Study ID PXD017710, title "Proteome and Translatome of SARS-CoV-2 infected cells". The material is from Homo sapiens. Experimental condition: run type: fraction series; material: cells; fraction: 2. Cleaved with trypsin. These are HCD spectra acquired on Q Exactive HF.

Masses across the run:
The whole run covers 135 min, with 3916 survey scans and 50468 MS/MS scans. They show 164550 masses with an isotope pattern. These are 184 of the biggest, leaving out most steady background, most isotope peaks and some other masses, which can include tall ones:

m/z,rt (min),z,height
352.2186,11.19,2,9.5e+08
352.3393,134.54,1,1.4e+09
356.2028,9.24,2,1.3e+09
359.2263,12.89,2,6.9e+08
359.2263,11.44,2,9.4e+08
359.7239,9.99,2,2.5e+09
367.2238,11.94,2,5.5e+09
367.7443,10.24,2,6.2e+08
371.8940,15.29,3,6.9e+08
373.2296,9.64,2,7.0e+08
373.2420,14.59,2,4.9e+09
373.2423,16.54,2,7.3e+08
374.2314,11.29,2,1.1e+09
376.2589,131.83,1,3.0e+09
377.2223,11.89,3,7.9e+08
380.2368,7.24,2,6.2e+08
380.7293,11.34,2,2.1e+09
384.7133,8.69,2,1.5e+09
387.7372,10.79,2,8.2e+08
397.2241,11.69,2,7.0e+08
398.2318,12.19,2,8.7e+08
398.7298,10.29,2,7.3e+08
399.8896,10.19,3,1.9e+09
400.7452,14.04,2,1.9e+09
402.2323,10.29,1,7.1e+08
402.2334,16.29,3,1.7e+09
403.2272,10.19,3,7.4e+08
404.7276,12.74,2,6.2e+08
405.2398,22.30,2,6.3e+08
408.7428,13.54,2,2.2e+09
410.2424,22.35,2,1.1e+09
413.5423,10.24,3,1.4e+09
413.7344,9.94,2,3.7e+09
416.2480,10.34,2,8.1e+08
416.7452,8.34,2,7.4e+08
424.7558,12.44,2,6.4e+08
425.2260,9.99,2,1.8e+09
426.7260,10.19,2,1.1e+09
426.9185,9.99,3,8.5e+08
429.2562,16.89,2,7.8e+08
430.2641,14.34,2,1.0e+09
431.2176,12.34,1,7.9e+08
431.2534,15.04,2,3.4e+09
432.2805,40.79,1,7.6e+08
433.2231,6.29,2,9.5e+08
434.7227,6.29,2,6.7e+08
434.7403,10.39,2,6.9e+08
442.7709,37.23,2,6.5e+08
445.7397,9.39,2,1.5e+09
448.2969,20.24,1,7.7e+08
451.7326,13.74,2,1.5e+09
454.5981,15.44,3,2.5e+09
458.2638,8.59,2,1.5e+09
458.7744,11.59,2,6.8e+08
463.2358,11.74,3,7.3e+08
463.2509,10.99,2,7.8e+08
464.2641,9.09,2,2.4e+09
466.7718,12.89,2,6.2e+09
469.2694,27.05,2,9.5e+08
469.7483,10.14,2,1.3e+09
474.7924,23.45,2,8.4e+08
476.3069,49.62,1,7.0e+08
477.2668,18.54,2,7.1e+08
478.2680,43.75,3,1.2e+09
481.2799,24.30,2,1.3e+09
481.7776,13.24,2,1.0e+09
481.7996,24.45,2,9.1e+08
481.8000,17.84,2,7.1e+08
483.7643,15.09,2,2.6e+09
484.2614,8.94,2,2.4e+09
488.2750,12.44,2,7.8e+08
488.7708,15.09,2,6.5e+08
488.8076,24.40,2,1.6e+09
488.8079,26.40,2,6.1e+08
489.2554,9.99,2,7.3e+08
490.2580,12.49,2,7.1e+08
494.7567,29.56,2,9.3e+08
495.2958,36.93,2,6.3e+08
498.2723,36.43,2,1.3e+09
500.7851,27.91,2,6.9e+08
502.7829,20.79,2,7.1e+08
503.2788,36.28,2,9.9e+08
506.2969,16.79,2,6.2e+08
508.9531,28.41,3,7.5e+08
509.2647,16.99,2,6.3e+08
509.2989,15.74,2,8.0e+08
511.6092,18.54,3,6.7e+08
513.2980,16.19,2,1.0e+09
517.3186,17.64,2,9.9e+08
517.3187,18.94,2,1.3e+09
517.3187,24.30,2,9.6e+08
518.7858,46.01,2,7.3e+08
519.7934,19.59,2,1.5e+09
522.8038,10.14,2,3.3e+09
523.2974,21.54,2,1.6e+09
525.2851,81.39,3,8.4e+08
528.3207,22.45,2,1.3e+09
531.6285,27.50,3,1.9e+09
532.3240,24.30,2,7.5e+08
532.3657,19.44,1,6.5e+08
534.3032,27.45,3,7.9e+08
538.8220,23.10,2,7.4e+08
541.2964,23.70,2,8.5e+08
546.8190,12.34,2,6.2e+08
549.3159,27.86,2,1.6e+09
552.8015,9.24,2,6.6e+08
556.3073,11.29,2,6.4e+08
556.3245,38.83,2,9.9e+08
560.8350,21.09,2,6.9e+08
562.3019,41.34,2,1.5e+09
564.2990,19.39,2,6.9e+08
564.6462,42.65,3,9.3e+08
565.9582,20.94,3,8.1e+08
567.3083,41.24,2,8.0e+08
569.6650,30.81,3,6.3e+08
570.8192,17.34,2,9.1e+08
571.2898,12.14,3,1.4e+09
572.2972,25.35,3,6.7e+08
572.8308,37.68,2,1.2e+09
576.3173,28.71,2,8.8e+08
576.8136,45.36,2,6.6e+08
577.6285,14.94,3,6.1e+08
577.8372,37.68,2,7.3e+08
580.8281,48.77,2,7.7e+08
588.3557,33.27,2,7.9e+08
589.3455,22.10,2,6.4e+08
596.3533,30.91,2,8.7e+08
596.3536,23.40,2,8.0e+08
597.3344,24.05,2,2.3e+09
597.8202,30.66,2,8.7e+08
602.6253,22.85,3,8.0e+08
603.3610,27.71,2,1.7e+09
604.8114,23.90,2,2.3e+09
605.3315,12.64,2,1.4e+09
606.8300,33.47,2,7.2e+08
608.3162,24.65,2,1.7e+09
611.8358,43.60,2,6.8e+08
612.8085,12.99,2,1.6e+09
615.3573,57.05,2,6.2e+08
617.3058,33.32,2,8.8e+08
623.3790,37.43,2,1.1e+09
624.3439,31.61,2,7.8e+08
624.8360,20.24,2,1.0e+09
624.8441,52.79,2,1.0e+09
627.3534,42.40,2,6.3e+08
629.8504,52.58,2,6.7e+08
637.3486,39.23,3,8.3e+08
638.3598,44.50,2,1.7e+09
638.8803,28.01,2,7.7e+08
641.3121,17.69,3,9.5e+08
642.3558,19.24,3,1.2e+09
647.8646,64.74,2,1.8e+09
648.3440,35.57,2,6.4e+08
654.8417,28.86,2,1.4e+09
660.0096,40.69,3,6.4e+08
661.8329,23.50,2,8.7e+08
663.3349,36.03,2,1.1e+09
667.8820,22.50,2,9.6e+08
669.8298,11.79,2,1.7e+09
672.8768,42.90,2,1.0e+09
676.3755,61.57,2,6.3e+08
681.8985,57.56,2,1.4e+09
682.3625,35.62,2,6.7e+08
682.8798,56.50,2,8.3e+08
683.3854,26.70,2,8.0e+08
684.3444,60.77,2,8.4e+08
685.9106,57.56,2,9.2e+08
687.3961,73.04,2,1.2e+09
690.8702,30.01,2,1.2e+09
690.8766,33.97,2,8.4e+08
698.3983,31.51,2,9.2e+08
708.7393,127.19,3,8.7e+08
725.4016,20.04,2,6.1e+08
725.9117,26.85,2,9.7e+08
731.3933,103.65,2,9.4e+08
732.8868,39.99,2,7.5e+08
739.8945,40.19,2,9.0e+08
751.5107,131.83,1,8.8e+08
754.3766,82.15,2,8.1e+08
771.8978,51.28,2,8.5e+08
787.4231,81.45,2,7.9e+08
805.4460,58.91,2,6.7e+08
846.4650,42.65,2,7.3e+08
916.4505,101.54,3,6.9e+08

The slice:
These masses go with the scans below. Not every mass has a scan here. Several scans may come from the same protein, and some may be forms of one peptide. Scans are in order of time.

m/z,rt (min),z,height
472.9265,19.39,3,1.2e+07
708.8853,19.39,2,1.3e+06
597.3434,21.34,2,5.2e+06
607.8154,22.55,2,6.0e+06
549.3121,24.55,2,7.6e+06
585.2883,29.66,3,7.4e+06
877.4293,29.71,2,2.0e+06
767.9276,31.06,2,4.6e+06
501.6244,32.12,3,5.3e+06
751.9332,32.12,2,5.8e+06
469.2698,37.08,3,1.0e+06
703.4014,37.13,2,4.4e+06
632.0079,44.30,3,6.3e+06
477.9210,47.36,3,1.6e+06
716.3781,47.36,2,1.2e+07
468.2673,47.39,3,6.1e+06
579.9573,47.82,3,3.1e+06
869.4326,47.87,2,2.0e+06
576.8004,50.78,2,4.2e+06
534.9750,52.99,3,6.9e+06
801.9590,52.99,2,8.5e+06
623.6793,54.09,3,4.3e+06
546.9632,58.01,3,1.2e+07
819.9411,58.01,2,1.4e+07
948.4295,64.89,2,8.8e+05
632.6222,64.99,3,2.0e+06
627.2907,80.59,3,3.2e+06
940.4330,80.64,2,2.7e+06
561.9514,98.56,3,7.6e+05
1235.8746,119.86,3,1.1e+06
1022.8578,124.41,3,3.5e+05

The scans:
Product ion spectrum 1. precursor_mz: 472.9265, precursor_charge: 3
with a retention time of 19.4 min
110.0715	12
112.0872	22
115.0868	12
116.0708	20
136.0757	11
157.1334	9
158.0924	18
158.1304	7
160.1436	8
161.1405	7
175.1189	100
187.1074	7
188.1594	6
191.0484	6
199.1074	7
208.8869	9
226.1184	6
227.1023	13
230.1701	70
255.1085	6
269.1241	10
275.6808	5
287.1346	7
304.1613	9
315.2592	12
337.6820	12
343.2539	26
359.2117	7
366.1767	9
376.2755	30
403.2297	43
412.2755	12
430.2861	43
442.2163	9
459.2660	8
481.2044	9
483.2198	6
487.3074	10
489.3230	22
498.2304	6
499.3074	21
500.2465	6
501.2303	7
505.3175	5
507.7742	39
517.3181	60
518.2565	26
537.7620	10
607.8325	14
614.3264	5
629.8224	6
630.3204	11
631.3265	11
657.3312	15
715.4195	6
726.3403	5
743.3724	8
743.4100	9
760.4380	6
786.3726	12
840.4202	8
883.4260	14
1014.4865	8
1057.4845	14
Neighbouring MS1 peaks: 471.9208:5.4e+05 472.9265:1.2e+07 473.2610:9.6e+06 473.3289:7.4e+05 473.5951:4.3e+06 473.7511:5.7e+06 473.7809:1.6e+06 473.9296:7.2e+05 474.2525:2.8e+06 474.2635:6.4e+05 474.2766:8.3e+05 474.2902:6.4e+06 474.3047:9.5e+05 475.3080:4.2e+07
Best match: [TMT6plex]-LSSPERDVER [0.99]
From: Coatomer subunit epsilon (COPE, O14579)
Assignments: {"175.1189": "y1", "304.1613": "y2", "403.2297": "y3", "518.2565": "y4", "337.6820": "y5 2+", "537.7620": "y9 2+", "343.2539": "b1", "430.2861": "b2", "517.3181": "b3", "743.4100": "b5", "507.7742": "b7 2+", "158.0924": "y1-NH3", "287.1346": "y2-NH3", "500.2465": "y4-H2O", "501.2303": "y4-NH3", "657.3312": "y5-NH3", "786.3726": "y6-NH3", "883.4260": "y7-NH3", "442.2163": "y7-NH3 2+", "1057.4845": "y9-NH3", "412.2755": "b2-H2O", "499.3074": "b3-H2O", "315.2592": "a1", "489.3230": "a3", "715.4195": "a5", "199.1074": "int. PE-CO", "227.1023": "int. PE", "498.2304": "int. PERD", "726.3403": "int. PERDVE", "112.0872": "R-NH3 immonium", "230.1701": "cleaved tag"}

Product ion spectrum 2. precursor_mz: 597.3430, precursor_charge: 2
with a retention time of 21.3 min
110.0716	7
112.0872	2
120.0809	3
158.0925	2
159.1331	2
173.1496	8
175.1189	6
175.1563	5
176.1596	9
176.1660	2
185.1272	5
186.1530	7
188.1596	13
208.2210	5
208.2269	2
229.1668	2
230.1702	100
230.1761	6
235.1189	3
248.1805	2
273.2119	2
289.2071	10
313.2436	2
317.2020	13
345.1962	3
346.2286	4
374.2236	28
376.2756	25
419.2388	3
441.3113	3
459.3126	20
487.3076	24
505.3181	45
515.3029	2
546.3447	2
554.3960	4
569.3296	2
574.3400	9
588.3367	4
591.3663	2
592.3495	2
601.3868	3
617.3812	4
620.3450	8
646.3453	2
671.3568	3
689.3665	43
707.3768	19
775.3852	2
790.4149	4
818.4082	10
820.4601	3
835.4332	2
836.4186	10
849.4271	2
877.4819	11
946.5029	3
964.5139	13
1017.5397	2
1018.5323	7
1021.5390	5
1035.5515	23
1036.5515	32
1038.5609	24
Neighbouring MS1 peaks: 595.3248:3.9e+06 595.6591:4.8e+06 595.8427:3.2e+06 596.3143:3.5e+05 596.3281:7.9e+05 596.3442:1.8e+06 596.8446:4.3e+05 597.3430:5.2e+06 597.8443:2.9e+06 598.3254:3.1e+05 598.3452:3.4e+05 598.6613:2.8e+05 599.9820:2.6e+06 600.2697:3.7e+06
Best match: [TMT6plex]-SGISDEK[TMT6plex] [0.99]
From: Protein diaphanous homolog 2 (DIAPH2, O60879)
Assignments: {"376.2756": "y1", "505.3181": "y2", "620.3450": "y3", "707.3768": "y4", "820.4601": "y5", "877.4819": "y6", "317.2020": "b1", "374.2236": "b2", "487.3076": "b3", "574.3400": "b4", "689.3665": "b5", "818.4082": "b6", "671.3568": "b5-H2O", "289.2071": "a1", "346.2286": "a2", "459.3126": "a3", "546.3447": "a4", "790.4149": "a6", "588.3367": "p-H2O 2+", "230.1702": "cleaved tag"}

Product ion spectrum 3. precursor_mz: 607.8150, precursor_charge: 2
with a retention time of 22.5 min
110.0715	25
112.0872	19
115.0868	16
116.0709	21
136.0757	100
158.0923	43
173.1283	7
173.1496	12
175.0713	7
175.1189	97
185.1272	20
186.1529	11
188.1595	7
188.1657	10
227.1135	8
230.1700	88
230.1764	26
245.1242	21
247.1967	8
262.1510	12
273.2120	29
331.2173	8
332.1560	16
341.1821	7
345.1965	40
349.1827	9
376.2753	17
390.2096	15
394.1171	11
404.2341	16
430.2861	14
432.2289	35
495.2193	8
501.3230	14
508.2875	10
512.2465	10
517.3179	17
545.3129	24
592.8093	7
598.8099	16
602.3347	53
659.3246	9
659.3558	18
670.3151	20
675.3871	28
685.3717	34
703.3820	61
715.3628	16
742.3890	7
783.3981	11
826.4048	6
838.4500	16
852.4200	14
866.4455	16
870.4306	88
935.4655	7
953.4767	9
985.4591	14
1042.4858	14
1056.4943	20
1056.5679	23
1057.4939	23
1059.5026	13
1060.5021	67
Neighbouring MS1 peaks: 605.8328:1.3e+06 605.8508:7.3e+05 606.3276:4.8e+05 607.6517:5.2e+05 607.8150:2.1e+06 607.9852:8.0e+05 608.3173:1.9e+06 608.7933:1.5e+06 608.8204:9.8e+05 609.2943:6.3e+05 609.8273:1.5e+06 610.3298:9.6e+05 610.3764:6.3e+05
Best match: [TMT6plex]-DSLGTYSSR [0.99]
From: 182 kDa tankyrase-1-binding protein (TNKS1BP1, Q9C0C2)
Assignments: {"175.1189": "y1", "262.1510": "y2", "349.1827": "y3", "512.2465": "y4", "670.3151": "y6", "783.3981": "y7", "870.4306": "y8", "345.1965": "b1", "432.2289": "b2", "545.3129": "b3", "602.3347": "b4", "703.3820": "b5", "866.4455": "b6", "953.4767": "b7", "158.0923": "y1-NH3", "245.1242": "y2-NH3", "332.1560": "y3-NH3", "495.2193": "y4-NH3", "852.4200": "y8-H2O", "685.3717": "b5-H2O", "935.4655": "b7-H2O", "404.2341": "a2", "517.3179": "a3", "675.3871": "a5", "838.4500": "a6", "598.8099": "p-H2O 2+", "175.0713": "int. SS", "112.0872": "R-NH3 immonium", "136.0757": "Y immonium", "230.1700": "cleaved tag"}

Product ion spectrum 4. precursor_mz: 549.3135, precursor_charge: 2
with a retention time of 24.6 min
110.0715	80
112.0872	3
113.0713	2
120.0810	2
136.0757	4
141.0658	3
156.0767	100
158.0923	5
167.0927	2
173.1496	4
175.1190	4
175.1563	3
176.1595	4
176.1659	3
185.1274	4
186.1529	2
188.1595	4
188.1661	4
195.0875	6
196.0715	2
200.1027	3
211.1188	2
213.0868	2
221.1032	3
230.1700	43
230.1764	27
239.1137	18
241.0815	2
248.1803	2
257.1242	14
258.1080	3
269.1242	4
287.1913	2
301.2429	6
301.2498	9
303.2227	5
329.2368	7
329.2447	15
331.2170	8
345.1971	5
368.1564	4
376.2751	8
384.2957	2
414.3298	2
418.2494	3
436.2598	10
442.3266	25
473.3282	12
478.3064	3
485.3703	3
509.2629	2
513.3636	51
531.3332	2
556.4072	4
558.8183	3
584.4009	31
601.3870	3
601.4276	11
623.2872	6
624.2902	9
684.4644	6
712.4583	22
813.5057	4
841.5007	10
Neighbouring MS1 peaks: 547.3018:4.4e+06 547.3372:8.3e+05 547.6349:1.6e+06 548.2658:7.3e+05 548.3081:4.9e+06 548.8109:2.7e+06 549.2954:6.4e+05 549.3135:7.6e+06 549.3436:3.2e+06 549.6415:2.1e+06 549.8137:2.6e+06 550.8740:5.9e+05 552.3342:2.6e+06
Best match: [TMT6plex]-VLAAQETH [0.99]
From: Coatomer subunit beta' (COPB2, P35606)
Assignments: {"156.0767": "y1", "257.1242": "y2", "329.2368": "b1", "442.3266": "b2", "513.3636": "b3", "584.4009": "b4", "712.4583": "b5", "841.5007": "b6", "239.1137": "y2-H2O", "368.1564": "y3-H2O", "301.2429": "a1", "414.3298": "a2", "485.3703": "a3", "556.4072": "a4", "684.4644": "a5", "813.5057": "a6", "185.1274": "int. LA", "200.1027": "int. AQ", "258.1080": "int. QE", "110.0715": "H immonium", "230.1700": "cleaved tag"}

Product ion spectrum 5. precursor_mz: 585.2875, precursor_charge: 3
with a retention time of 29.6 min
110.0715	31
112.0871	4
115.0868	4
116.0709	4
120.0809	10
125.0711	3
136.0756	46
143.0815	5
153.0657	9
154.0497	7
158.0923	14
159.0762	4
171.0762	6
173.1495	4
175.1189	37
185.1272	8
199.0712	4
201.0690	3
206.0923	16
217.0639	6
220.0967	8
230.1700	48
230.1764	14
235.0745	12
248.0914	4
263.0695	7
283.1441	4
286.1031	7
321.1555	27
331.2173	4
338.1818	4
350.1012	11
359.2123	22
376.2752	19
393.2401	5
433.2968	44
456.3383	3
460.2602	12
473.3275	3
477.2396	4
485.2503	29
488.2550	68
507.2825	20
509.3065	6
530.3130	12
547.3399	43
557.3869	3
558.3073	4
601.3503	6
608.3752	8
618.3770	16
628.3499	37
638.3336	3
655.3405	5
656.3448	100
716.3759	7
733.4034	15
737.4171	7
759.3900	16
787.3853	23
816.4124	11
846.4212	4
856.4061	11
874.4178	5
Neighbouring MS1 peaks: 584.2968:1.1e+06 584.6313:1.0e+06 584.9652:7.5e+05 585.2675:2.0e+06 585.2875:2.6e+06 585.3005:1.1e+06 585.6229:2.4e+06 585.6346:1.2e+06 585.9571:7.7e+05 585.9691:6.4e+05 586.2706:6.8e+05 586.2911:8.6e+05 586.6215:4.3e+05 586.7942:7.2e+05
Best match: [TMT6plex]-EEPAMSM[Oxidation]DANGK[TMT6plex] [0.99]
From: Coatomer subunit beta' (COPB2, P35606)
Assignments: {"376.2752": "y1", "433.2968": "y2", "547.3399": "y3", "618.3770": "y4", "733.4034": "y5", "359.2123": "b1", "488.2550": "b2", "656.3448": "b4", "787.3853": "b5", "874.4178": "b6", "530.3130": "y3-NH3", "601.3503": "y4-NH3", "716.3759": "y5-NH3", "638.3336": "b4-H2O", "856.4061": "b6-H2O", "331.2173": "a1", "460.2602": "a2", "628.3499": "a4", "759.3900": "a5", "846.4212": "a6", "217.0639": "int. SM[Oxidation]-H2O", "235.0745": "int. SM[Oxidation]", "263.0695": "int. M[Oxidation]D", "350.1012": "int. SM[Oxidation]D", "230.1700": "cleaved tag"}

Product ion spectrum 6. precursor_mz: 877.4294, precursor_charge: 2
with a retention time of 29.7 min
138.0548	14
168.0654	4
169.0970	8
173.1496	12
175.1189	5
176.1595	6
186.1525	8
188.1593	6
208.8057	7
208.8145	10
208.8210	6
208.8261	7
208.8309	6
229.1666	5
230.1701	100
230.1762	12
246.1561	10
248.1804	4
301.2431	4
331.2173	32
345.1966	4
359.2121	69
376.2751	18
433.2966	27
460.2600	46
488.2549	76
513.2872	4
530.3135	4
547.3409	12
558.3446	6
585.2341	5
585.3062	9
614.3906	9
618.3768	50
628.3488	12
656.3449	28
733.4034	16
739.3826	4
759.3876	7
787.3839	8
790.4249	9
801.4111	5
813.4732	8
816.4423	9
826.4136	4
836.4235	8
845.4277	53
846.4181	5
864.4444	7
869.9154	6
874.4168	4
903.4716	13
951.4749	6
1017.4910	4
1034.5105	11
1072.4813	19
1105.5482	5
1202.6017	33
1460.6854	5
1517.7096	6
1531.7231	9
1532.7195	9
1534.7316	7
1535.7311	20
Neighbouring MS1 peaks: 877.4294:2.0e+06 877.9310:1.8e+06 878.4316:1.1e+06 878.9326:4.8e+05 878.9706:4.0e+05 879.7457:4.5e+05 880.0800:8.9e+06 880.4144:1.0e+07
The same neutral mass as scan 5, at another charge and at about the same time. A modification may sit on another residue here, which would move the fragments between the two sites. The peaks in common include that scan's b1, b2, b4, y1, y2, y3, y4 and y5.
Best match: [TMT6plex]-EEPAM[Oxidation]SMDANGK[TMT6plex] [0.80] or [TMT6plex]-EEPAMSM[Oxidation]DANGK[TMT6plex] [0.20]
Same sequence; the site is what is uncertain.
From: Coatomer subunit beta' (COPB2, P35606)
Assignments, assuming the first: {"376.2751": "y1", "433.2966": "y2", "547.3409": "y3", "618.3768": "y4", "733.4034": "y5", "864.4444": "y6", "951.4749": "y7", "359.2121": "b1", "488.2549": "b2", "585.3062": "b3", "656.3449": "b4", "530.3135": "y3-NH3", "1034.5105": "y8-CH4SO", "1105.5482": "y9-CH4SO", "1202.6017": "y10-CH4SO", "739.3826": "b5-CH4SO", "826.4136": "b6-CH4SO", "1072.4813": "b8-CH4SO", "331.2173": "a1", "460.2600": "a2", "628.3488": "a4", "845.4277": "p-CH4SO 2+", "169.0970": "int. PA", "230.1701": "cleaved tag"}

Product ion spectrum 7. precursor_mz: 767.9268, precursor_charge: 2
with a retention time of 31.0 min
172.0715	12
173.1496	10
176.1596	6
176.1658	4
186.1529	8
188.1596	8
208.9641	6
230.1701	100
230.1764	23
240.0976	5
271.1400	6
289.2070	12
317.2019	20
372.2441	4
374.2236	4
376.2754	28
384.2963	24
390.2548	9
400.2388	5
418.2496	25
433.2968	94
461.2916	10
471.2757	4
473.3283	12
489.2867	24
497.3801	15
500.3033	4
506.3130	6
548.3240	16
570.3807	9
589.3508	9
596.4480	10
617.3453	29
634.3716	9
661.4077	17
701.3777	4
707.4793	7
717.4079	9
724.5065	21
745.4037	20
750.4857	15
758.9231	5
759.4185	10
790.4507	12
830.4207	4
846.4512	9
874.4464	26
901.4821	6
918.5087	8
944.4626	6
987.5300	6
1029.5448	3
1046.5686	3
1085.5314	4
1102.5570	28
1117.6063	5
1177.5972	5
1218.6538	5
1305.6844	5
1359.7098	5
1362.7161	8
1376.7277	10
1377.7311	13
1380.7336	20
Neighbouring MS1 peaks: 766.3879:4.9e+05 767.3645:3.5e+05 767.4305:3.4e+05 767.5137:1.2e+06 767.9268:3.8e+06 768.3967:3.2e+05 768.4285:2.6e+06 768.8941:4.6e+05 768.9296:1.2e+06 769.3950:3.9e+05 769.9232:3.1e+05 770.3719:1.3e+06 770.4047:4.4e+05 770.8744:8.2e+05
Best match: [TMT6plex]-STAQQELDGK[TMT6plex] [0.99]
From: Coatomer subunit beta' (COPB2, P35606)
Assignments: {"376.2754": "y1", "433.2968": "y2", "548.3240": "y3", "661.4077": "y4", "790.4507": "y5", "918.5087": "y6", "1046.5686": "y7", "1117.6063": "y8", "1218.6538": "y9", "317.2019": "b1", "418.2496": "b2", "489.2867": "b3", "617.3453": "b4", "745.4037": "b5", "874.4464": "b6", "987.5300": "b7", "1102.5570": "b8", "901.4821": "y6-NH3", "1029.5448": "y7-NH3", "400.2388": "b2-H2O", "471.2757": "b3-H2O", "1085.5314": "b8-NH3", "289.2070": "a1", "390.2548": "a2", "461.2916": "a3", "589.3508": "a4", "717.4079": "a5", "846.4512": "a6", "758.9231": "p-H2O 2+", "759.4185": "p-NH3 2+", "230.1701": "cleaved tag"}

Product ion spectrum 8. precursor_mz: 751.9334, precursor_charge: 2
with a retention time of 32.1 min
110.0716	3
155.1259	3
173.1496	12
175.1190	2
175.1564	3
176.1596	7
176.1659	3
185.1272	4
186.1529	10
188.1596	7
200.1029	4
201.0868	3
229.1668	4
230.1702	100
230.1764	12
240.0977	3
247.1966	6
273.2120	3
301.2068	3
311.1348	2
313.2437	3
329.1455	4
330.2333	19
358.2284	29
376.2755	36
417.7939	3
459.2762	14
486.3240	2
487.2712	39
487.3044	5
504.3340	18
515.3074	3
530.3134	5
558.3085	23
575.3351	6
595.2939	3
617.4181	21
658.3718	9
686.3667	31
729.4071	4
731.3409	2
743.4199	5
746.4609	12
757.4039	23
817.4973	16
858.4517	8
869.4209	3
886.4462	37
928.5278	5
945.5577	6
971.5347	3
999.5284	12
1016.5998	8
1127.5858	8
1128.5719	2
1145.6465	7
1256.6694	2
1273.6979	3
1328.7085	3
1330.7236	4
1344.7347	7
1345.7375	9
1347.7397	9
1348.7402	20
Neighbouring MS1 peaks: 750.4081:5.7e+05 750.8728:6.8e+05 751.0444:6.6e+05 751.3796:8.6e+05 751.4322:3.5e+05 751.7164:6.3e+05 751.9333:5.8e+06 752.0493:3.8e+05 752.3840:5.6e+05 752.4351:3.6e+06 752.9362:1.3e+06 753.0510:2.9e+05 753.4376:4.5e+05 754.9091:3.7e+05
Best match: [TMT6plex]-QEAQAELQK[TMT6plex] [0.99]
From: Protein diaphanous homolog 2 (DIAPH2, O60879)
Assignments: {"376.2755": "y1", "504.3340": "y2", "617.4181": "y3", "746.4609": "y4", "817.4973": "y5", "945.5577": "y6", "1016.5998": "y7", "358.2284": "b1", "487.2712": "b2", "558.3085": "b3", "686.3667": "b4", "757.4039": "b5", "886.4462": "b6", "999.5284": "b7", "1127.5858": "b8", "486.3240": "y2-H2O", "487.3044": "y2-NH3", "928.5278": "y6-NH3", "869.4209": "b6-NH3", "330.2333": "a1", "459.2762": "a2", "530.3134": "a3", "658.3718": "a4", "729.4071": "a5", "858.4517": "a6", "971.5347": "a7", "743.4199": "p-NH3 2+", "200.1029": "int. AQ", "201.0868": "int. EA", "311.1348": "int. EAQ-H2O", "329.1455": "int. EAQ", "230.1702": "cleaved tag"}

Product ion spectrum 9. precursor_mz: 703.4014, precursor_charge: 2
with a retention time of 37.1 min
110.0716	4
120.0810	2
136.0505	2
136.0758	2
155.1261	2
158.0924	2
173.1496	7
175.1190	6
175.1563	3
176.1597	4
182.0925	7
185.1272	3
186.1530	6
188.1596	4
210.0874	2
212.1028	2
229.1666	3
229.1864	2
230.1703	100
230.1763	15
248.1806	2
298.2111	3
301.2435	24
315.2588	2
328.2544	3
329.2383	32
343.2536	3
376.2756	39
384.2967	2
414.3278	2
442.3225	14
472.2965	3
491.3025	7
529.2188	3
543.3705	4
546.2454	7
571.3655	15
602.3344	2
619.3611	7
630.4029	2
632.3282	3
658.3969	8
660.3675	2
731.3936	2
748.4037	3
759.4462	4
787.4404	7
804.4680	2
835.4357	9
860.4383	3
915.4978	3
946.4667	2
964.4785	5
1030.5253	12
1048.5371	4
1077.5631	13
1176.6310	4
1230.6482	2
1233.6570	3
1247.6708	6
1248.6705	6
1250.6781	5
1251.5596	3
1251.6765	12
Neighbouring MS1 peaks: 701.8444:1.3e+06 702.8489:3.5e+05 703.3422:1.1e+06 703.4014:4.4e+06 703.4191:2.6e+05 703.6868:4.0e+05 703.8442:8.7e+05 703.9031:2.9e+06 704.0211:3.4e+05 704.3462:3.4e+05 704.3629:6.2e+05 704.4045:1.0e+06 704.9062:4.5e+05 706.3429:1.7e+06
Best match: [TMT6plex]-VLESEQDK[TMT6plex] [0.99]
From: Eukaryotic translation initiation factor 4 gamma 3 (EIF4G3, O43432)
Assignments: {"376.2756": "y1", "491.3025": "y2", "619.3611": "y3", "748.4037": "y4", "835.4357": "y5", "964.4785": "y6", "1077.5631": "y7", "329.2383": "b1", "442.3225": "b2", "571.3655": "b3", "658.3969": "b4", "787.4404": "b5", "915.4978": "b6", "1030.5253": "b7", "602.3344": "y3-NH3", "946.4667": "y6-H2O", "301.2435": "a1", "414.3278": "a2", "543.3705": "a3", "630.4029": "a4", "759.4462": "a5", "230.1703": "cleaved tag"}
Apparently also in the isolation window: [TMT6plex]-LEC[Carbamidomethyl]VEPNC[Carbamidomethyl]R/2 at m/z 703.34, with y1 175.1190, b2 472.2965, y4 546.2454, b3 632.3282, b4 731.3936, b5 860.4383

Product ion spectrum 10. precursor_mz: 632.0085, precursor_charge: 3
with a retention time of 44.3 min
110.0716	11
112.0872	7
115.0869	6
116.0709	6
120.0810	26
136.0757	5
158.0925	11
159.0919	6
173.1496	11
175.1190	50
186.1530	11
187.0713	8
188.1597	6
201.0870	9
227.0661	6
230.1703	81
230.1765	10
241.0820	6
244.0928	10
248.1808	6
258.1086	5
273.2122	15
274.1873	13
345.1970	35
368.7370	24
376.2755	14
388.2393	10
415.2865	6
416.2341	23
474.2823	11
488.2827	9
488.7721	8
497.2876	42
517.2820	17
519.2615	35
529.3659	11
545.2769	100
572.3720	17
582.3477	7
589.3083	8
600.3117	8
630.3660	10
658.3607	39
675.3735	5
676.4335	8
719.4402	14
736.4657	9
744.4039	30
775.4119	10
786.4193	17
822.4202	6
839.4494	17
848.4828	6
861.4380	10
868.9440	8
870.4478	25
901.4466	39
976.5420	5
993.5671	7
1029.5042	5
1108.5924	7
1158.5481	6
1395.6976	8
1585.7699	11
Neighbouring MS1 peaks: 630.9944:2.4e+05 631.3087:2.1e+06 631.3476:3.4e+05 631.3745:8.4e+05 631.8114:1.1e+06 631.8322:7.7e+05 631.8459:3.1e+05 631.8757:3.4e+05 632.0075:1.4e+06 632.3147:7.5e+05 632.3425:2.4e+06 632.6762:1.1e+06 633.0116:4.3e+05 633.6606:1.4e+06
Best match: [TMT6plex]-DAELQDQEFGK[TMT6plex]R [0.99]
From: 182 kDa tankyrase-1-binding protein (TNKS1BP1, Q9C0C2)
Assignments: {"175.1190": "y1", "736.4657": "y4", "368.7370": "y4 2+", "993.5671": "y6", "497.2876": "y6 2+", "1108.5924": "y7", "675.3735": "y9 2+", "775.4119": "y11 2+", "345.1970": "b1", "416.2341": "b2", "545.2769": "b3", "658.3607": "b4", "786.4193": "b5", "901.4466": "b6", "1029.5042": "b7", "1158.5481": "b8", "158.0925": "y1-NH3", "572.3720": "y3-NH3", "719.4402": "y4-NH3", "848.4828": "y5-NH3", "976.5420": "y6-NH3", "488.2827": "y6-H2O 2+", "488.7721": "y6-NH3 2+", "388.2393": "a2", "517.2820": "a3", "630.3660": "a4", "201.0870": "int. AE", "244.0928": "int. QD", "258.1086": "int. QE", "415.2865": "int. GK[TMT6plex]", "112.0872": "R-NH3 immonium", "120.0810": "F immonium", "230.1703": "cleaved tag"}

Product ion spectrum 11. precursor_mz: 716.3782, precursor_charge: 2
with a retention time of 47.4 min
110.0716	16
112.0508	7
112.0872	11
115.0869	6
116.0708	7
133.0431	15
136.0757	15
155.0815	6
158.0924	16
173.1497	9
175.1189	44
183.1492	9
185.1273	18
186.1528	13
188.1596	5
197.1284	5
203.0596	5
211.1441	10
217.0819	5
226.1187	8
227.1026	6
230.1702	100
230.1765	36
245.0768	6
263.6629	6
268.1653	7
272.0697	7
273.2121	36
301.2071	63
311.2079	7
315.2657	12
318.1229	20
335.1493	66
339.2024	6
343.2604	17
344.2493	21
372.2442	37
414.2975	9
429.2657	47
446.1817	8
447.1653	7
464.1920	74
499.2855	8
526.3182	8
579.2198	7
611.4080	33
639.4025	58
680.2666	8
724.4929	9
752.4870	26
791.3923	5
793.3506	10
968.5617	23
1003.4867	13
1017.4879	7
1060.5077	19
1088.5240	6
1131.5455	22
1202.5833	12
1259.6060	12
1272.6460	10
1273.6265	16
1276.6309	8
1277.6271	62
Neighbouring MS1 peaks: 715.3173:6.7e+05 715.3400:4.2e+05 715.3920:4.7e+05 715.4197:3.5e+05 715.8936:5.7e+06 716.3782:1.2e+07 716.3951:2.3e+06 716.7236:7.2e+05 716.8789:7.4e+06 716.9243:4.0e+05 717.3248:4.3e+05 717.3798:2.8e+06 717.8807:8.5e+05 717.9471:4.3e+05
Best match: [TMT6plex]-AAGPLLTDEC[Carbamidomethyl]R [0.99]
From: ADP-ribose glycohydrolase MACROD1 (MACROD1, Q9BQ69)
Assignments: {"175.1189": "y1", "335.1493": "y2", "464.1920": "y3", "579.2198": "y4", "680.2666": "y5", "793.3506": "y6", "1003.4867": "y8", "1060.5077": "y9", "1131.5455": "y10", "301.2071": "b1", "372.2442": "b2", "429.2657": "b3", "526.3182": "b4", "639.4025": "b5", "752.4870": "b6", "968.5617": "b8", "158.0924": "y1-NH3", "318.1229": "y2-NH3", "446.1817": "y3-H2O", "447.1653": "y3-NH3", "273.2121": "a1", "344.2493": "a2", "611.4080": "a5", "724.4929": "a6", "155.0815": "int. GP", "183.1492": "int. PL-CO", "211.1441": "int. PL", "217.0819": "int. TD", "226.1187": "int. AGP", "245.0768": "int. DE", "268.1653": "int. GPL", "339.2024": "int. AGPL", "112.0872": "R-NH3 immonium", "133.0431": "C(cam) immonium", "230.1702": "cleaved tag"}

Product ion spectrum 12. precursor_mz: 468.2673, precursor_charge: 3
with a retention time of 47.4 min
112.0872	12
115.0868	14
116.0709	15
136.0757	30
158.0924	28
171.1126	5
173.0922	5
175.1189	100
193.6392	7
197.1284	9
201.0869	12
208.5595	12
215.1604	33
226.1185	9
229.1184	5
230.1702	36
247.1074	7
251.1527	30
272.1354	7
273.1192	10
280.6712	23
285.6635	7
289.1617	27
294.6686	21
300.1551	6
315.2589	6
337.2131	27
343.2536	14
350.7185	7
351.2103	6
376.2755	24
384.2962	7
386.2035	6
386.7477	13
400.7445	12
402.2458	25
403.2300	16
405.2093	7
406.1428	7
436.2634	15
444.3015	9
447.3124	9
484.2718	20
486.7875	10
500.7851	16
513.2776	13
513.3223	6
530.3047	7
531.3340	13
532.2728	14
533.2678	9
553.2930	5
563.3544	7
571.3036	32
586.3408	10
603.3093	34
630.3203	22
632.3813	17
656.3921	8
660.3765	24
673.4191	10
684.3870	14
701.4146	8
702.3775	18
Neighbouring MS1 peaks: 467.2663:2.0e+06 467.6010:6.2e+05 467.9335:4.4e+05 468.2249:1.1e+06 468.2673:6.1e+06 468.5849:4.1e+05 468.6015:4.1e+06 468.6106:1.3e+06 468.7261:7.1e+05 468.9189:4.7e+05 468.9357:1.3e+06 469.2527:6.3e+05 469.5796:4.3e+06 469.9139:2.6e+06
Best match: [TMT6plex]-RDSIVAELDR [0.99]
From: Coatomer subunit epsilon (COPE, O14579)
Assignments: {"175.1189": "y1", "403.2300": "y3", "532.2728": "y4", "603.3093": "y5", "702.3775": "y6", "193.6392": "b1 2+", "251.1527": "b2 2+", "294.6686": "b3 2+", "701.4146": "b4", "351.2103": "b4 2+", "400.7445": "b5 2+", "436.2634": "b6 2+", "500.7851": "b7 2+", "158.0924": "y1-NH3", "272.1354": "y2-H2O", "273.1192": "y2-NH3", "386.2035": "y3-NH3", "484.2718": "b2-NH3", "571.3036": "b3-NH3", "285.6635": "b3-H2O 2+", "684.3870": "b4-NH3", "673.4191": "a4", "171.1126": "int. VA", "173.0922": "int. AE-CO", "201.0869": "int. AE", "229.1184": "int. LD", "300.1551": "int. VAE", "112.0872": "R-NH3 immonium", "230.1702": "cleaved tag"}
Apparently also in the isolation window: [TMT6plex]-ITSEIPQTER/3 at m/z 468.26, with y3 405.2093, b2 444.3015, b3 531.3340, y4 533.2678, y5 630.3203, b4 660.3765

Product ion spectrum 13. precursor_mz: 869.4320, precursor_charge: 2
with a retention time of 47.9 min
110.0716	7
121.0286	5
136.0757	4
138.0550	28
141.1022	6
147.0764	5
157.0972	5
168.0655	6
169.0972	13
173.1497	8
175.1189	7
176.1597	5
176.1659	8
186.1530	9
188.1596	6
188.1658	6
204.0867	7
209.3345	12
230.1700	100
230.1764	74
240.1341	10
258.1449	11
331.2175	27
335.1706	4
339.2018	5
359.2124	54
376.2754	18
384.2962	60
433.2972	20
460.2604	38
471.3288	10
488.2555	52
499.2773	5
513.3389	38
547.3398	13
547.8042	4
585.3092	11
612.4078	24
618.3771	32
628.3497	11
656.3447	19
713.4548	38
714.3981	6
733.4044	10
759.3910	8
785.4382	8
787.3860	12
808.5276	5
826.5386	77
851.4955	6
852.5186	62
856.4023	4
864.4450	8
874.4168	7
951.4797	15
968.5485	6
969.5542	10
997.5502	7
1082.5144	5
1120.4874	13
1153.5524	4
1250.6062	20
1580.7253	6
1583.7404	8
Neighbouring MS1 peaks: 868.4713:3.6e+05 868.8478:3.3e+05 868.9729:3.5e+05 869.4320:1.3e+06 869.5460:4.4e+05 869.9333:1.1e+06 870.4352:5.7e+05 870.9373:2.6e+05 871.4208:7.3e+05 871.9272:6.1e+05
Compared with scan 5, this peptide measures about 15.99 Da lighter. Shared peaks include that scan's b4, b5, b6, y1, y2, y3, y4 and y5.
Best match: [TMT6plex]-EEPAMSMDANGK[TMT6plex] [0.99]
From: Coatomer subunit beta' (COPB2, P35606)
Assignments: {"376.2754": "y1", "433.2972": "y2", "547.3398": "y3", "618.3771": "y4", "733.4044": "y5", "864.4450": "y6", "951.4797": "y7", "1082.5144": "y8", "1153.5524": "y9", "1250.6062": "y10", "359.2124": "b1", "488.2555": "b2", "585.3092": "b3", "656.3447": "b4", "787.3860": "b5", "874.4168": "b6", "1120.4874": "b8", "856.4023": "b6-H2O", "331.2175": "a1", "460.2604": "a2", "628.3497": "a4", "759.3910": "a5", "230.1700": "cleaved tag"}

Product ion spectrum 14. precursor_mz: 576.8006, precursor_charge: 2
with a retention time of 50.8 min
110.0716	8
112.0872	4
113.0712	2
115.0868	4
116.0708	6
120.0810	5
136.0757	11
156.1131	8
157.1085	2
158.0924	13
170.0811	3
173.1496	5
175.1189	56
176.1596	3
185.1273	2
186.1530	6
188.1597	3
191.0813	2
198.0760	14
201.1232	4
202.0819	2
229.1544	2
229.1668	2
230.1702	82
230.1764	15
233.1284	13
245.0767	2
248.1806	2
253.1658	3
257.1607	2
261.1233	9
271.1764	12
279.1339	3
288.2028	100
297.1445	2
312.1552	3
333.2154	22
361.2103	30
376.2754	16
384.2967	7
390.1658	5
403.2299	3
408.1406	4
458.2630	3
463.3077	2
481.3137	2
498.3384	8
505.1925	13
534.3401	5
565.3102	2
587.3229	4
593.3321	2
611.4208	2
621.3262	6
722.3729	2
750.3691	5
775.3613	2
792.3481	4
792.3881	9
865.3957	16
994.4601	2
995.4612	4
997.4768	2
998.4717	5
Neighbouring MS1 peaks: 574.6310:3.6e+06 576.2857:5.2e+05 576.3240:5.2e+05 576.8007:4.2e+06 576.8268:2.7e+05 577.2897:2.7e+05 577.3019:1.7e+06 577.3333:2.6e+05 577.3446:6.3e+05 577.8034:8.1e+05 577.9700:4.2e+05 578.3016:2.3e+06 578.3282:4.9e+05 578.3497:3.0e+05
Best match: [TMT6plex]-MPYEDIR [0.99]
From: Protein diaphanous homolog 2 (DIAPH2, O60879)
Assignments: {"175.1189": "y1", "288.2028": "y2", "403.2299": "y3", "792.3881": "y6", "361.2103": "b1", "458.2630": "b2", "621.3262": "b3", "750.3691": "b4", "865.3957": "b5", "157.1085": "y1-H2O", "158.0924": "y1-NH3", "271.1764": "y2-NH3", "775.3613": "y6-NH3", "333.2154": "a1", "593.3321": "a3", "722.3729": "a4", "233.1284": "int. PY-CO", "245.0767": "int. ED", "261.1233": "int. PY", "390.1658": "int. PYE", "408.1406": "int. YED", "505.1925": "int. PYED", "112.0872": "R-NH3 immonium", "136.0757": "Y immonium", "230.1702": "cleaved tag"}

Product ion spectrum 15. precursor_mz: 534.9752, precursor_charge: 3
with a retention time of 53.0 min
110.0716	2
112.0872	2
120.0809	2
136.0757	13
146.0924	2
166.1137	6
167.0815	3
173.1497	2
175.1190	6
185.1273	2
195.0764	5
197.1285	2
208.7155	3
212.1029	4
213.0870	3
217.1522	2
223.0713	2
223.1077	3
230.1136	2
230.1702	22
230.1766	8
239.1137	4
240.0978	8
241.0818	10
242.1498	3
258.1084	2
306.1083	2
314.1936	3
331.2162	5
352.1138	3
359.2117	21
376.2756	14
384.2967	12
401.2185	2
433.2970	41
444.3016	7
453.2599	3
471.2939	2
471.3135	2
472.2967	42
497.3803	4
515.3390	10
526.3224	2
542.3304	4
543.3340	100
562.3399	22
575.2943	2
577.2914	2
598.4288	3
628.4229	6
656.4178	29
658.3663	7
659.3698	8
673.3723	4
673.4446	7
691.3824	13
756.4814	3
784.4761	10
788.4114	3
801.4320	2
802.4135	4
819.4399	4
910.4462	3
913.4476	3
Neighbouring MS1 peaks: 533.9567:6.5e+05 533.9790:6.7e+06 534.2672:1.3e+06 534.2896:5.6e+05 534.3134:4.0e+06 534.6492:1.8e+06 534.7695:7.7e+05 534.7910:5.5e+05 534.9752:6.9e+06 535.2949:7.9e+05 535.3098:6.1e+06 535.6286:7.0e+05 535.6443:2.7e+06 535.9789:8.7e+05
Best match: [TMT6plex]-ELALQQEEGK[TMT6plex] [0.99]
From: Mitochondrial chaperone BCS1 (BCS1L, Q9Y276)
Assignments: {"376.2756": "y1", "433.2970": "y2", "217.1522": "y2 2+", "562.3399": "y3", "691.3824": "y4", "819.4399": "y5", "359.2117": "b1", "472.2967": "b2", "543.3340": "b3", "656.4178": "b4", "784.4761": "b5", "673.3723": "y4-H2O", "801.4320": "y5-H2O", "802.4135": "y5-NH3", "401.2185": "y5-H2O 2+", "331.2162": "a1", "444.3016": "a2", "515.3390": "a3", "628.4229": "a4", "756.4814": "a5", "185.1273": "int. LA", "230.1136": "int. QE-CO", "240.0978": "int. QE-H2O", "242.1498": "int. LQ", "258.1084": "int. QE", "230.1702": "cleaved tag"}

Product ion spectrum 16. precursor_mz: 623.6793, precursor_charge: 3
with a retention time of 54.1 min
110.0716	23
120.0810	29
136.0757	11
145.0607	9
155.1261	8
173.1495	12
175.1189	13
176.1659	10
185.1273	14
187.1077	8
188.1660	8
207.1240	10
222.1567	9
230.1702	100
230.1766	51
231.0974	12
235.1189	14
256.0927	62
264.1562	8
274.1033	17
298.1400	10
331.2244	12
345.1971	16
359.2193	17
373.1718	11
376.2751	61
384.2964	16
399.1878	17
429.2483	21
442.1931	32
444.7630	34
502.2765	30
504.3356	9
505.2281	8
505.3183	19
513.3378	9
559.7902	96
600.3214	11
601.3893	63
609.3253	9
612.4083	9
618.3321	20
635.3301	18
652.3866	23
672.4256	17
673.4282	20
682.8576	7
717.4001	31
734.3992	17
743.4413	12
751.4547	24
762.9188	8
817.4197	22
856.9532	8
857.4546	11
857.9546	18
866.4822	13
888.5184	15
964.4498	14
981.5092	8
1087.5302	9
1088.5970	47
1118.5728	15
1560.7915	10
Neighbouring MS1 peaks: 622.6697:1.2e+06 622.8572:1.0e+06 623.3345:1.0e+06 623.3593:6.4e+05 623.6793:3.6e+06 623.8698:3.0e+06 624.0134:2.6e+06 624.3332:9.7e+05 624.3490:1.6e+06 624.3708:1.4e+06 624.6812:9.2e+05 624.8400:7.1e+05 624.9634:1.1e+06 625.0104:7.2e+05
Best match: [TMT6plex]-DK[TMT6plex]ADDDVFEK[TMT6plex] [0.99]
From: Eukaryotic translation initiation factor 4 gamma 3 (EIF4G3, O43432)
Assignments: {"376.2751": "y1", "505.3183": "y2", "652.3866": "y3", "751.4547": "y4", "866.4822": "y5", "981.5092": "y6", "762.9188": "y9 2+", "345.1971": "b1", "888.5184": "b4", "444.7630": "b4 2+", "502.2765": "b5 2+", "1118.5728": "b6", "559.7902": "b6 2+", "609.3253": "b7 2+", "682.8576": "b8 2+", "600.3214": "b7-H2O 2+", "120.0810": "F immonium", "230.1702": "cleaved tag"}

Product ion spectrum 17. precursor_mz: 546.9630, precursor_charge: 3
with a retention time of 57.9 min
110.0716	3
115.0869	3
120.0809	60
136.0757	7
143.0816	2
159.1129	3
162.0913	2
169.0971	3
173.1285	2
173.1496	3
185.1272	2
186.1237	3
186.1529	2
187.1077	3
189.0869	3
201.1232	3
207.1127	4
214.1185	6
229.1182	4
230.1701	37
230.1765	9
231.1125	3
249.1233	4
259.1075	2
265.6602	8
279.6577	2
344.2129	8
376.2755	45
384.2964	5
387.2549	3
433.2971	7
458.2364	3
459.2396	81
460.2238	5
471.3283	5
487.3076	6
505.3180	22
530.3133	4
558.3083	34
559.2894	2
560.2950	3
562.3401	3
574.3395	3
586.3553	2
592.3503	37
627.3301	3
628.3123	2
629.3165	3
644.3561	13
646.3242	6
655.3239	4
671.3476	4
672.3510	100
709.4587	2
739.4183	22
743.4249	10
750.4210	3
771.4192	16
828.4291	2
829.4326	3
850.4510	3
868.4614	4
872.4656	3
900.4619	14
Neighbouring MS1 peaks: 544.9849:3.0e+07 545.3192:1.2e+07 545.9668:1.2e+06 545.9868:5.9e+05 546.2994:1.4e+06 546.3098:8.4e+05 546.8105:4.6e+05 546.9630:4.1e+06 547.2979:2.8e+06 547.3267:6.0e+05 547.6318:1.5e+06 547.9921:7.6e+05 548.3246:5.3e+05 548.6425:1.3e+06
Best match: [TMT6plex]-NDVNVEFSEK[TMT6plex] [0.99]
From: Protein SGT1 homolog (SUGT1, Q9Y2Z0)
Assignments: {"376.2755": "y1", "505.3180": "y2", "592.3503": "y3", "739.4183": "y4", "868.4614": "y5", "344.2129": "b1", "459.2396": "b2", "558.3083": "b3", "672.3510": "b4", "771.4192": "b5", "900.4619": "b6", "487.3076": "y2-H2O", "574.3395": "y3-H2O", "850.4510": "y5-H2O", "655.3239": "b4-NH3", "530.3133": "a3", "644.3561": "a4", "743.4249": "a5", "872.4656": "a6", "186.1237": "int. VN-CO", "201.1232": "int. VE-CO", "214.1185": "int. VN", "229.1182": "int. VE", "120.0809": "F immonium", "230.1701": "cleaved tag"}

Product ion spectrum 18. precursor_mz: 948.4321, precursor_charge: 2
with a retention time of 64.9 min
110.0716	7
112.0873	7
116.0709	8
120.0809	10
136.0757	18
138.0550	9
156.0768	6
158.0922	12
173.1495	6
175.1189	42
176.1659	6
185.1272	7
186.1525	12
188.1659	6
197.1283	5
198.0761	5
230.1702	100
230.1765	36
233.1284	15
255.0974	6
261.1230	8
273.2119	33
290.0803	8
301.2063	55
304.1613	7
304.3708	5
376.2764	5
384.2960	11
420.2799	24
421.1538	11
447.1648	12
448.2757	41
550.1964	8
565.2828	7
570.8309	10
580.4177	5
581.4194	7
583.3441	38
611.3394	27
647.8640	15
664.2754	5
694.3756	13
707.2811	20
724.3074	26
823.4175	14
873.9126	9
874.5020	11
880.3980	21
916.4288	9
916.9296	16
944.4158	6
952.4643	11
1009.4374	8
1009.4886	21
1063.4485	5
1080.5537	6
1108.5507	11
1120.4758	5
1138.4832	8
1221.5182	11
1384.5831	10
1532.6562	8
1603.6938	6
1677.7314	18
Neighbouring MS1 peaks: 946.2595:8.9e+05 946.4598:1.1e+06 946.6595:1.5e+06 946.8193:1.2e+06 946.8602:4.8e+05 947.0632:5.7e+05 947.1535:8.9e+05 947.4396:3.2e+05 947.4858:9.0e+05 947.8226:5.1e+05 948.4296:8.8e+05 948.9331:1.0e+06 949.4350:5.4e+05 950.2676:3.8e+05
Best match: [TMT6plex]-AFYM[Oxidation]EEGVPYC[Carbamidomethyl]ER [0.99]
From: PDZ and LIM domain protein 7 (PDLIM7, Q9NR12)
Assignments: {"175.1189": "y1", "304.1613": "y2", "724.3074": "y5", "880.3980": "y7", "1009.4374": "y8", "1138.4832": "y9", "301.2063": "b1", "448.2757": "b2", "611.3394": "b3", "158.0922": "y1-NH3", "447.1648": "y3-NH3", "707.2811": "y5-NH3", "1120.4758": "y9-H2O", "1221.5182": "y10-CH4SO", "1384.5831": "y11-CH4SO", "694.3756": "b4-CH4SO", "823.4175": "b5-CH4SO", "952.4643": "b6-CH4SO", "1009.4886": "b7-CH4SO", "1108.5507": "b8-CH4SO", "273.2119": "a1", "420.2799": "a2", "583.3441": "a3", "916.4288": "p-CH4SO 2+", "197.1283": "int. VP", "233.1284": "int. PY-CO", "261.1230": "int. PY", "290.0803": "int. C[Carbamidomethyl]E", "421.1538": "int. PYC[Carbamidomethyl]", "550.1964": "int. PYC[Carbamidomethyl]E", "112.0873": "R-NH3 immonium", "120.0809": "F immonium", "136.0757": "Y immonium", "230.1702": "cleaved tag", "916.9296": "p-CH4SO 2+ M+1"}

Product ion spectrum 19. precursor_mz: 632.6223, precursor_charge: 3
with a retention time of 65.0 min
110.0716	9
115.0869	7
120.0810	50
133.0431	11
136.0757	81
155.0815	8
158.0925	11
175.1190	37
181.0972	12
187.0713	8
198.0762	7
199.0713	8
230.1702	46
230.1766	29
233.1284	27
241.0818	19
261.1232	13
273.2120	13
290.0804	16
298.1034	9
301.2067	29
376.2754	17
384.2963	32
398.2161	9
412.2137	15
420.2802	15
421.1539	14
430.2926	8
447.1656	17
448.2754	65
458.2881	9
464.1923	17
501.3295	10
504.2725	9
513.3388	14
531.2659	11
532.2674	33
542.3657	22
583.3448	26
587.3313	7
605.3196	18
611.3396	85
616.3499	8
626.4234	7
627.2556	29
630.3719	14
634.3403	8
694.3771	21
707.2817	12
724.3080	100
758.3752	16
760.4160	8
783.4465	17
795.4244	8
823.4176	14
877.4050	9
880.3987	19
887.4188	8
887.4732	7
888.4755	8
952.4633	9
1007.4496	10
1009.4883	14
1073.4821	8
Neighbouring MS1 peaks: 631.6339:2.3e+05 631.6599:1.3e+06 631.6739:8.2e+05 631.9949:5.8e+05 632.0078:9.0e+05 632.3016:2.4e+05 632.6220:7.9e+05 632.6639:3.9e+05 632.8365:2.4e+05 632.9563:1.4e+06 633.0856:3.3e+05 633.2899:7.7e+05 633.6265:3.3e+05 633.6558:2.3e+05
The same neutral mass as scan 18, in a different charge state and at about the same time. Shared peaks include that scan's b1, b2, b3, y1, y5 and y7.
Best match: [TMT6plex]-AFYM[Oxidation]EEGVPYC[Carbamidomethyl]ER [0.99]
From: PDZ and LIM domain protein 7 (PDLIM7, Q9NR12)
Assignments: {"175.1190": "y1", "464.1923": "y3", "627.2556": "y4", "724.3080": "y5", "880.3987": "y7", "301.2067": "b1", "448.2754": "b2", "611.3396": "b3", "758.3752": "b4", "887.4188": "b5", "1073.4821": "b7", "158.0925": "y1-NH3", "447.1656": "y3-NH3", "707.2817": "y5-NH3", "694.3771": "b4-CH4SO", "823.4176": "b5-CH4SO", "952.4633": "b6-CH4SO", "1009.4883": "b7-CH4SO", "273.2120": "a1", "420.2802": "a2", "583.3448": "a3", "187.0713": "int. EG", "233.1284": "int. PY-CO", "261.1232": "int. PY", "290.0804": "int. C[Carbamidomethyl]E", "421.1539": "int. PYC[Carbamidomethyl]", "120.0810": "F immonium", "133.0431": "C(cam) immonium", "136.0757": "Y immonium", "230.1702": "cleaved tag"}

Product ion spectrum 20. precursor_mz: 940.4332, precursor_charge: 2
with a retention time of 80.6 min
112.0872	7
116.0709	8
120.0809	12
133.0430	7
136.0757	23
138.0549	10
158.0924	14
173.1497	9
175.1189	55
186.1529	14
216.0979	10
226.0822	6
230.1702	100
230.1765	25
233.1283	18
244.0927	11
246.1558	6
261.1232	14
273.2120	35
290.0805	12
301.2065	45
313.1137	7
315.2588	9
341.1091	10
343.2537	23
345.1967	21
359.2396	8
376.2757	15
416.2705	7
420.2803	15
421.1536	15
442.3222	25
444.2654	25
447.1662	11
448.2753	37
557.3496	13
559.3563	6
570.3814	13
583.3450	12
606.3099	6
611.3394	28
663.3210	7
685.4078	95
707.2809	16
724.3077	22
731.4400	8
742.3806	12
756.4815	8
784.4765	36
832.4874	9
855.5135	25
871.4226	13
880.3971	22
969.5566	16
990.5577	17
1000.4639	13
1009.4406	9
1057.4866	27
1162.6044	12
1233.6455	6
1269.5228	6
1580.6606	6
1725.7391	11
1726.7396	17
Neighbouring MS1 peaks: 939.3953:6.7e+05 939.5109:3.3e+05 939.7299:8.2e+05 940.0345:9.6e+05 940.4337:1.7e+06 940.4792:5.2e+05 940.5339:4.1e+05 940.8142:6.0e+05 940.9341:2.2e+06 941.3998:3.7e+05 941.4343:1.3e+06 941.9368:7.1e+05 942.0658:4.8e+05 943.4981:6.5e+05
Compared with scan 19, the neutral mass is about 15.99 Da lighter. Recurring here: scan 19's b1, b2, b3, y1, y5 and y7. Moved by the same mass: that scan's b4 to 742.3806, b5 to 871.4226, b7 to 1057.4866.
Best match: [TMT6plex]-AFYMEEGVPYC[Carbamidomethyl]ER [0.99]
From: PDZ and LIM domain protein 7 (PDLIM7, Q9NR12)
Assignments: {"175.1189": "y1", "724.3077": "y5", "880.3971": "y7", "1009.4406": "y8", "1269.5228": "y10", "301.2065": "b1", "448.2753": "b2", "611.3394": "b3", "742.3806": "b4", "871.4226": "b5", "1000.4639": "b6", "1057.4866": "b7", "158.0924": "y1-NH3", "447.1662": "y3-NH3", "707.2809": "y5-NH3", "273.2120": "a1", "420.2803": "a2", "583.3450": "a3", "421.1536": "int. PYC[Carbamidomethyl]", "112.0872": "R-NH3 immonium", "120.0809": "F immonium", "133.0430": "C(cam) immonium", "136.0757": "Y immonium", "230.1702": "cleaved tag"}

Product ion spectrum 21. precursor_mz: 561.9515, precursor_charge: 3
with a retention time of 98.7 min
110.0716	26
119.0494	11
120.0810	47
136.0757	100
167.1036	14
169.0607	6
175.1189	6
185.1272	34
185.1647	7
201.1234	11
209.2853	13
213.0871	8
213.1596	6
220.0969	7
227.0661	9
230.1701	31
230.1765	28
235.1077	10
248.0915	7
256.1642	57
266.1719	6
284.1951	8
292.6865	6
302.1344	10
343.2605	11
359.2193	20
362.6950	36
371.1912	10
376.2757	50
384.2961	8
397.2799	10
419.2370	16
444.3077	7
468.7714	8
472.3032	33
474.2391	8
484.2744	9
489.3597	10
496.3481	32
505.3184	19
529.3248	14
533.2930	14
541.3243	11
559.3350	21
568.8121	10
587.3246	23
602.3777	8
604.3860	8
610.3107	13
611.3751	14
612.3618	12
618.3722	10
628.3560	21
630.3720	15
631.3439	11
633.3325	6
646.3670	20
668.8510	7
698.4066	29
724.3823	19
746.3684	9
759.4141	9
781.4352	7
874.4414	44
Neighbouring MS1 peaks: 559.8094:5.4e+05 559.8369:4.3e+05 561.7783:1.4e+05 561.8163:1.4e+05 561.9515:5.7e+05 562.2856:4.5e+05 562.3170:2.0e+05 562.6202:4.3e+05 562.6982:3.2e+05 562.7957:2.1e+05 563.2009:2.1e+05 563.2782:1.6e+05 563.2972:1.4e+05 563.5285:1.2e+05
Best match: unassigned

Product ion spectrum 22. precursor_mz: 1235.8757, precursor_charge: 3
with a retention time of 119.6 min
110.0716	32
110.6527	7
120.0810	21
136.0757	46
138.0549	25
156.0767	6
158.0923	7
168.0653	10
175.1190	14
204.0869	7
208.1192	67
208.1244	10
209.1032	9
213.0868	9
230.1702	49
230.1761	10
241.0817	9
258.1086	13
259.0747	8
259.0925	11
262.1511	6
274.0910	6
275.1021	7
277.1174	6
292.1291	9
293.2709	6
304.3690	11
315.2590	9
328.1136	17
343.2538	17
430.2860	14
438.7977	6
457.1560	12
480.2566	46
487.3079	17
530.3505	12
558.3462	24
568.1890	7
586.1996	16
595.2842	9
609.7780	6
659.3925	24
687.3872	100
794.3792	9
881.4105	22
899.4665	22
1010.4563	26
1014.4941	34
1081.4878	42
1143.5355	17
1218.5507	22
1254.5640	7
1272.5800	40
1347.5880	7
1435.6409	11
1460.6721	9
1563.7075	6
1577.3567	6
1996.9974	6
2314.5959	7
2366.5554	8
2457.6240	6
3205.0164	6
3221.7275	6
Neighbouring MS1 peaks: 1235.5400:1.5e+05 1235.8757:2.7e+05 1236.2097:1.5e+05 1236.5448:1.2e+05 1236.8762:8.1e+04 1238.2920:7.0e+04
Best match: not identified
Several fragments fit a peptide of similar m/z: [TMT6plex]-LSGAEPDDEEYQEFEEM[Oxidation]LEHAESAQDFASR/3 at m/z 1235.54, with y1 175.1190, y2 262.1511, b2 430.2860, y4 480.2566, b3 487.3079, b4 558.3462, y5 595.2842, b5 687.3872, y7 794.3792, y8 881.4105, b7 899.4665, y9 1010.4563, b8 1014.4941, y10 1081.4878, b9 1143.5355, y11 1218.5507, b10 1272.5800, y12 1347.5880, b11 1435.6409, y13 1460.6721, b12 1563.7075

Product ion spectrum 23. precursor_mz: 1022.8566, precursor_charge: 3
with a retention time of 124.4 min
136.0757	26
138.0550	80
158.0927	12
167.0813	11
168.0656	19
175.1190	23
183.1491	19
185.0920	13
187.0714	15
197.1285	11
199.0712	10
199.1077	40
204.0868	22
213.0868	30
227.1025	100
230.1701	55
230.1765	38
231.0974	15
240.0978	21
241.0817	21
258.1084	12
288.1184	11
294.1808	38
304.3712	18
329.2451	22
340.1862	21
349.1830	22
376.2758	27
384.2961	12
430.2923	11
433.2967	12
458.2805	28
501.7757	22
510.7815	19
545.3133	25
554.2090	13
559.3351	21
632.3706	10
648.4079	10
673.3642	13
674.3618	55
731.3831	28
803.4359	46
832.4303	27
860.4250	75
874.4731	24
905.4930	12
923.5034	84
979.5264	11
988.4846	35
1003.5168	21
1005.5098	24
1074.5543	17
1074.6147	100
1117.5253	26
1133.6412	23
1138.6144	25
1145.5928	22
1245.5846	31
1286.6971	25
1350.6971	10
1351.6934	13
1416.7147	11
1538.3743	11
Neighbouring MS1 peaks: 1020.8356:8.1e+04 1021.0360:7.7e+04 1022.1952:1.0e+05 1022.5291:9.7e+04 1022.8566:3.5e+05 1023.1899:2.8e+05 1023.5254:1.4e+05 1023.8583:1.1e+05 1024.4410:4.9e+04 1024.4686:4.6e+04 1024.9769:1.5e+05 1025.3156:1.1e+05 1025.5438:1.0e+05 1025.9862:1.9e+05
Best match: [TMT6plex]-LDSPPPSPITEASEAAEAAEAGNLAVSSR [0.90]
From: 182 kDa tankyrase-1-binding protein (TNKS1BP1, Q9C0C2)
Assignments: {"175.1190": "y1", "349.1830": "y3", "632.3706": "y6", "803.4359": "y8", "874.4731": "y9", "1003.5168": "y10", "1074.5543": "y11", "1145.5928": "y12", "1416.7147": "y15", "458.2805": "b2", "545.3133": "b3", "923.5034": "b7", "1133.6412": "b9", "158.0927": "y1-NH3", "905.4930": "b7-H2O", "240.0978": "int. EAG-H2O", "258.1084": "int. EAG", "288.1184": "int. EAS", "230.1701": "cleaved tag"}

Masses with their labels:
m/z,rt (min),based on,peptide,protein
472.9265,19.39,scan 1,[TMT6plex]-LSSPERDVER,COPE
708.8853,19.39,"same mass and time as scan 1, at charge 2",[TMT6plex]-LSSPERDVER,COPE
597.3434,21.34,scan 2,[TMT6plex]-SGISDEK[TMT6plex],DIAPH2
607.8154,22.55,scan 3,[TMT6plex]-DSLGTYSSR,TNKS1BP1
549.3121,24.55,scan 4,[TMT6plex]-VLAAQETH,COPB2
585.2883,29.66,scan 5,[TMT6plex]-EEPAMSM[Oxidation]DANGK[TMT6plex],COPB2
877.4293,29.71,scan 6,[TMT6plex]-EEPAM[Oxidation]SMDANGK[TMT6plex] (site uncertain),COPB2
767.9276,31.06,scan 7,[TMT6plex]-STAQQELDGK[TMT6plex],COPB2
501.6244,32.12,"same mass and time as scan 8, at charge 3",[TMT6plex]-QEAQAELQK[TMT6plex],DIAPH2
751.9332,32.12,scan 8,[TMT6plex]-QEAQAELQK[TMT6plex],DIAPH2
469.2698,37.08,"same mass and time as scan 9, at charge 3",[TMT6plex]-VLESEQDK[TMT6plex],EIF4G3
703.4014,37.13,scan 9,[TMT6plex]-VLESEQDK[TMT6plex],EIF4G3
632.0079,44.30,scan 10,[TMT6plex]-DAELQDQEFGK[TMT6plex]R,TNKS1BP1
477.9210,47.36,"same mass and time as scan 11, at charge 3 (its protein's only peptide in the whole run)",[TMT6plex]-AAGPLLTDEC[Carbamidomethyl]R,MACROD1 (rests on one peptide)
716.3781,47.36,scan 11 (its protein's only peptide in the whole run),[TMT6plex]-AAGPLLTDEC[Carbamidomethyl]R,MACROD1 (rests on one peptide)
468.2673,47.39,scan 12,[TMT6plex]-RDSIVAELDR,COPE
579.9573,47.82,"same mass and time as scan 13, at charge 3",[TMT6plex]-EEPAMSMDANGK[TMT6plex],COPB2
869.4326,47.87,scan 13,[TMT6plex]-EEPAMSMDANGK[TMT6plex],COPB2
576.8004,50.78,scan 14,[TMT6plex]-MPYEDIR,DIAPH2
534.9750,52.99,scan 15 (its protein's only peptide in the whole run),[TMT6plex]-ELALQQEEGK[TMT6plex],BCS1L (rests on one peptide)
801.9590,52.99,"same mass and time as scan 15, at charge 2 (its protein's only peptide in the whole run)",[TMT6plex]-ELALQQEEGK[TMT6plex],BCS1L (rests on one peptide)
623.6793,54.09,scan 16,[TMT6plex]-DK[TMT6plex]ADDDVFEK[TMT6plex],EIF4G3
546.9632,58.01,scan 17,[TMT6plex]-NDVNVEFSEK[TMT6plex],SUGT1
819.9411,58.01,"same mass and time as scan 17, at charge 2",[TMT6plex]-NDVNVEFSEK[TMT6plex],SUGT1
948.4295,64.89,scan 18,[TMT6plex]-AFYM[Oxidation]EEGVPYC[Carbamidomethyl]ER,PDLIM7
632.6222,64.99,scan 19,[TMT6plex]-AFYM[Oxidation]EEGVPYC[Carbamidomethyl]ER,PDLIM7
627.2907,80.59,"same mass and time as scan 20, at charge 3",[TMT6plex]-AFYMEEGVPYC[Carbamidomethyl]ER,PDLIM7
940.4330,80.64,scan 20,[TMT6plex]-AFYMEEGVPYC[Carbamidomethyl]ER,PDLIM7
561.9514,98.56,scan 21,unassigned,-
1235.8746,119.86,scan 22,unassigned,-
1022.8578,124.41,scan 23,[TMT6plex]-LDSPPPSPITEASEAAEAAEAGNLAVSSR,TNKS1BP1

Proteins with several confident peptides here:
- Scans 1 and 12: 2 peptides of Coatomer subunit epsilon (COPE, O14579). These scans cover residues 43-52 and 97-106 of its 308 residues.
- Scans 2, 8 and 14: 3 peptides of Protein diaphanous homolog 2 (DIAPH2, O60879). These scans cover residues 172-178, 512-520 and 726-732 of its 1101 residues.
- Scans 3, 10 and 23: 3 peptides of 182 kDa tankyrase-1-binding protein (TNKS1BP1, Q9C0C2). These scans cover residues 492-520 and 859-879 of its 1729 residues.
- Scans 4, 5, 6, 7 and 13: 3 peptides of Coatomer subunit beta' (COPB2, P35606). These scans cover residues 302-313, 495-502 and 847-856 of its 906 residues.
- Scans 9 and 16: 2 peptides of Eukaryotic translation initiation factor 4 gamma 3 (EIF4G3, O43432). These scans cover residues 540-547 and 848-857 of its 1585 residues.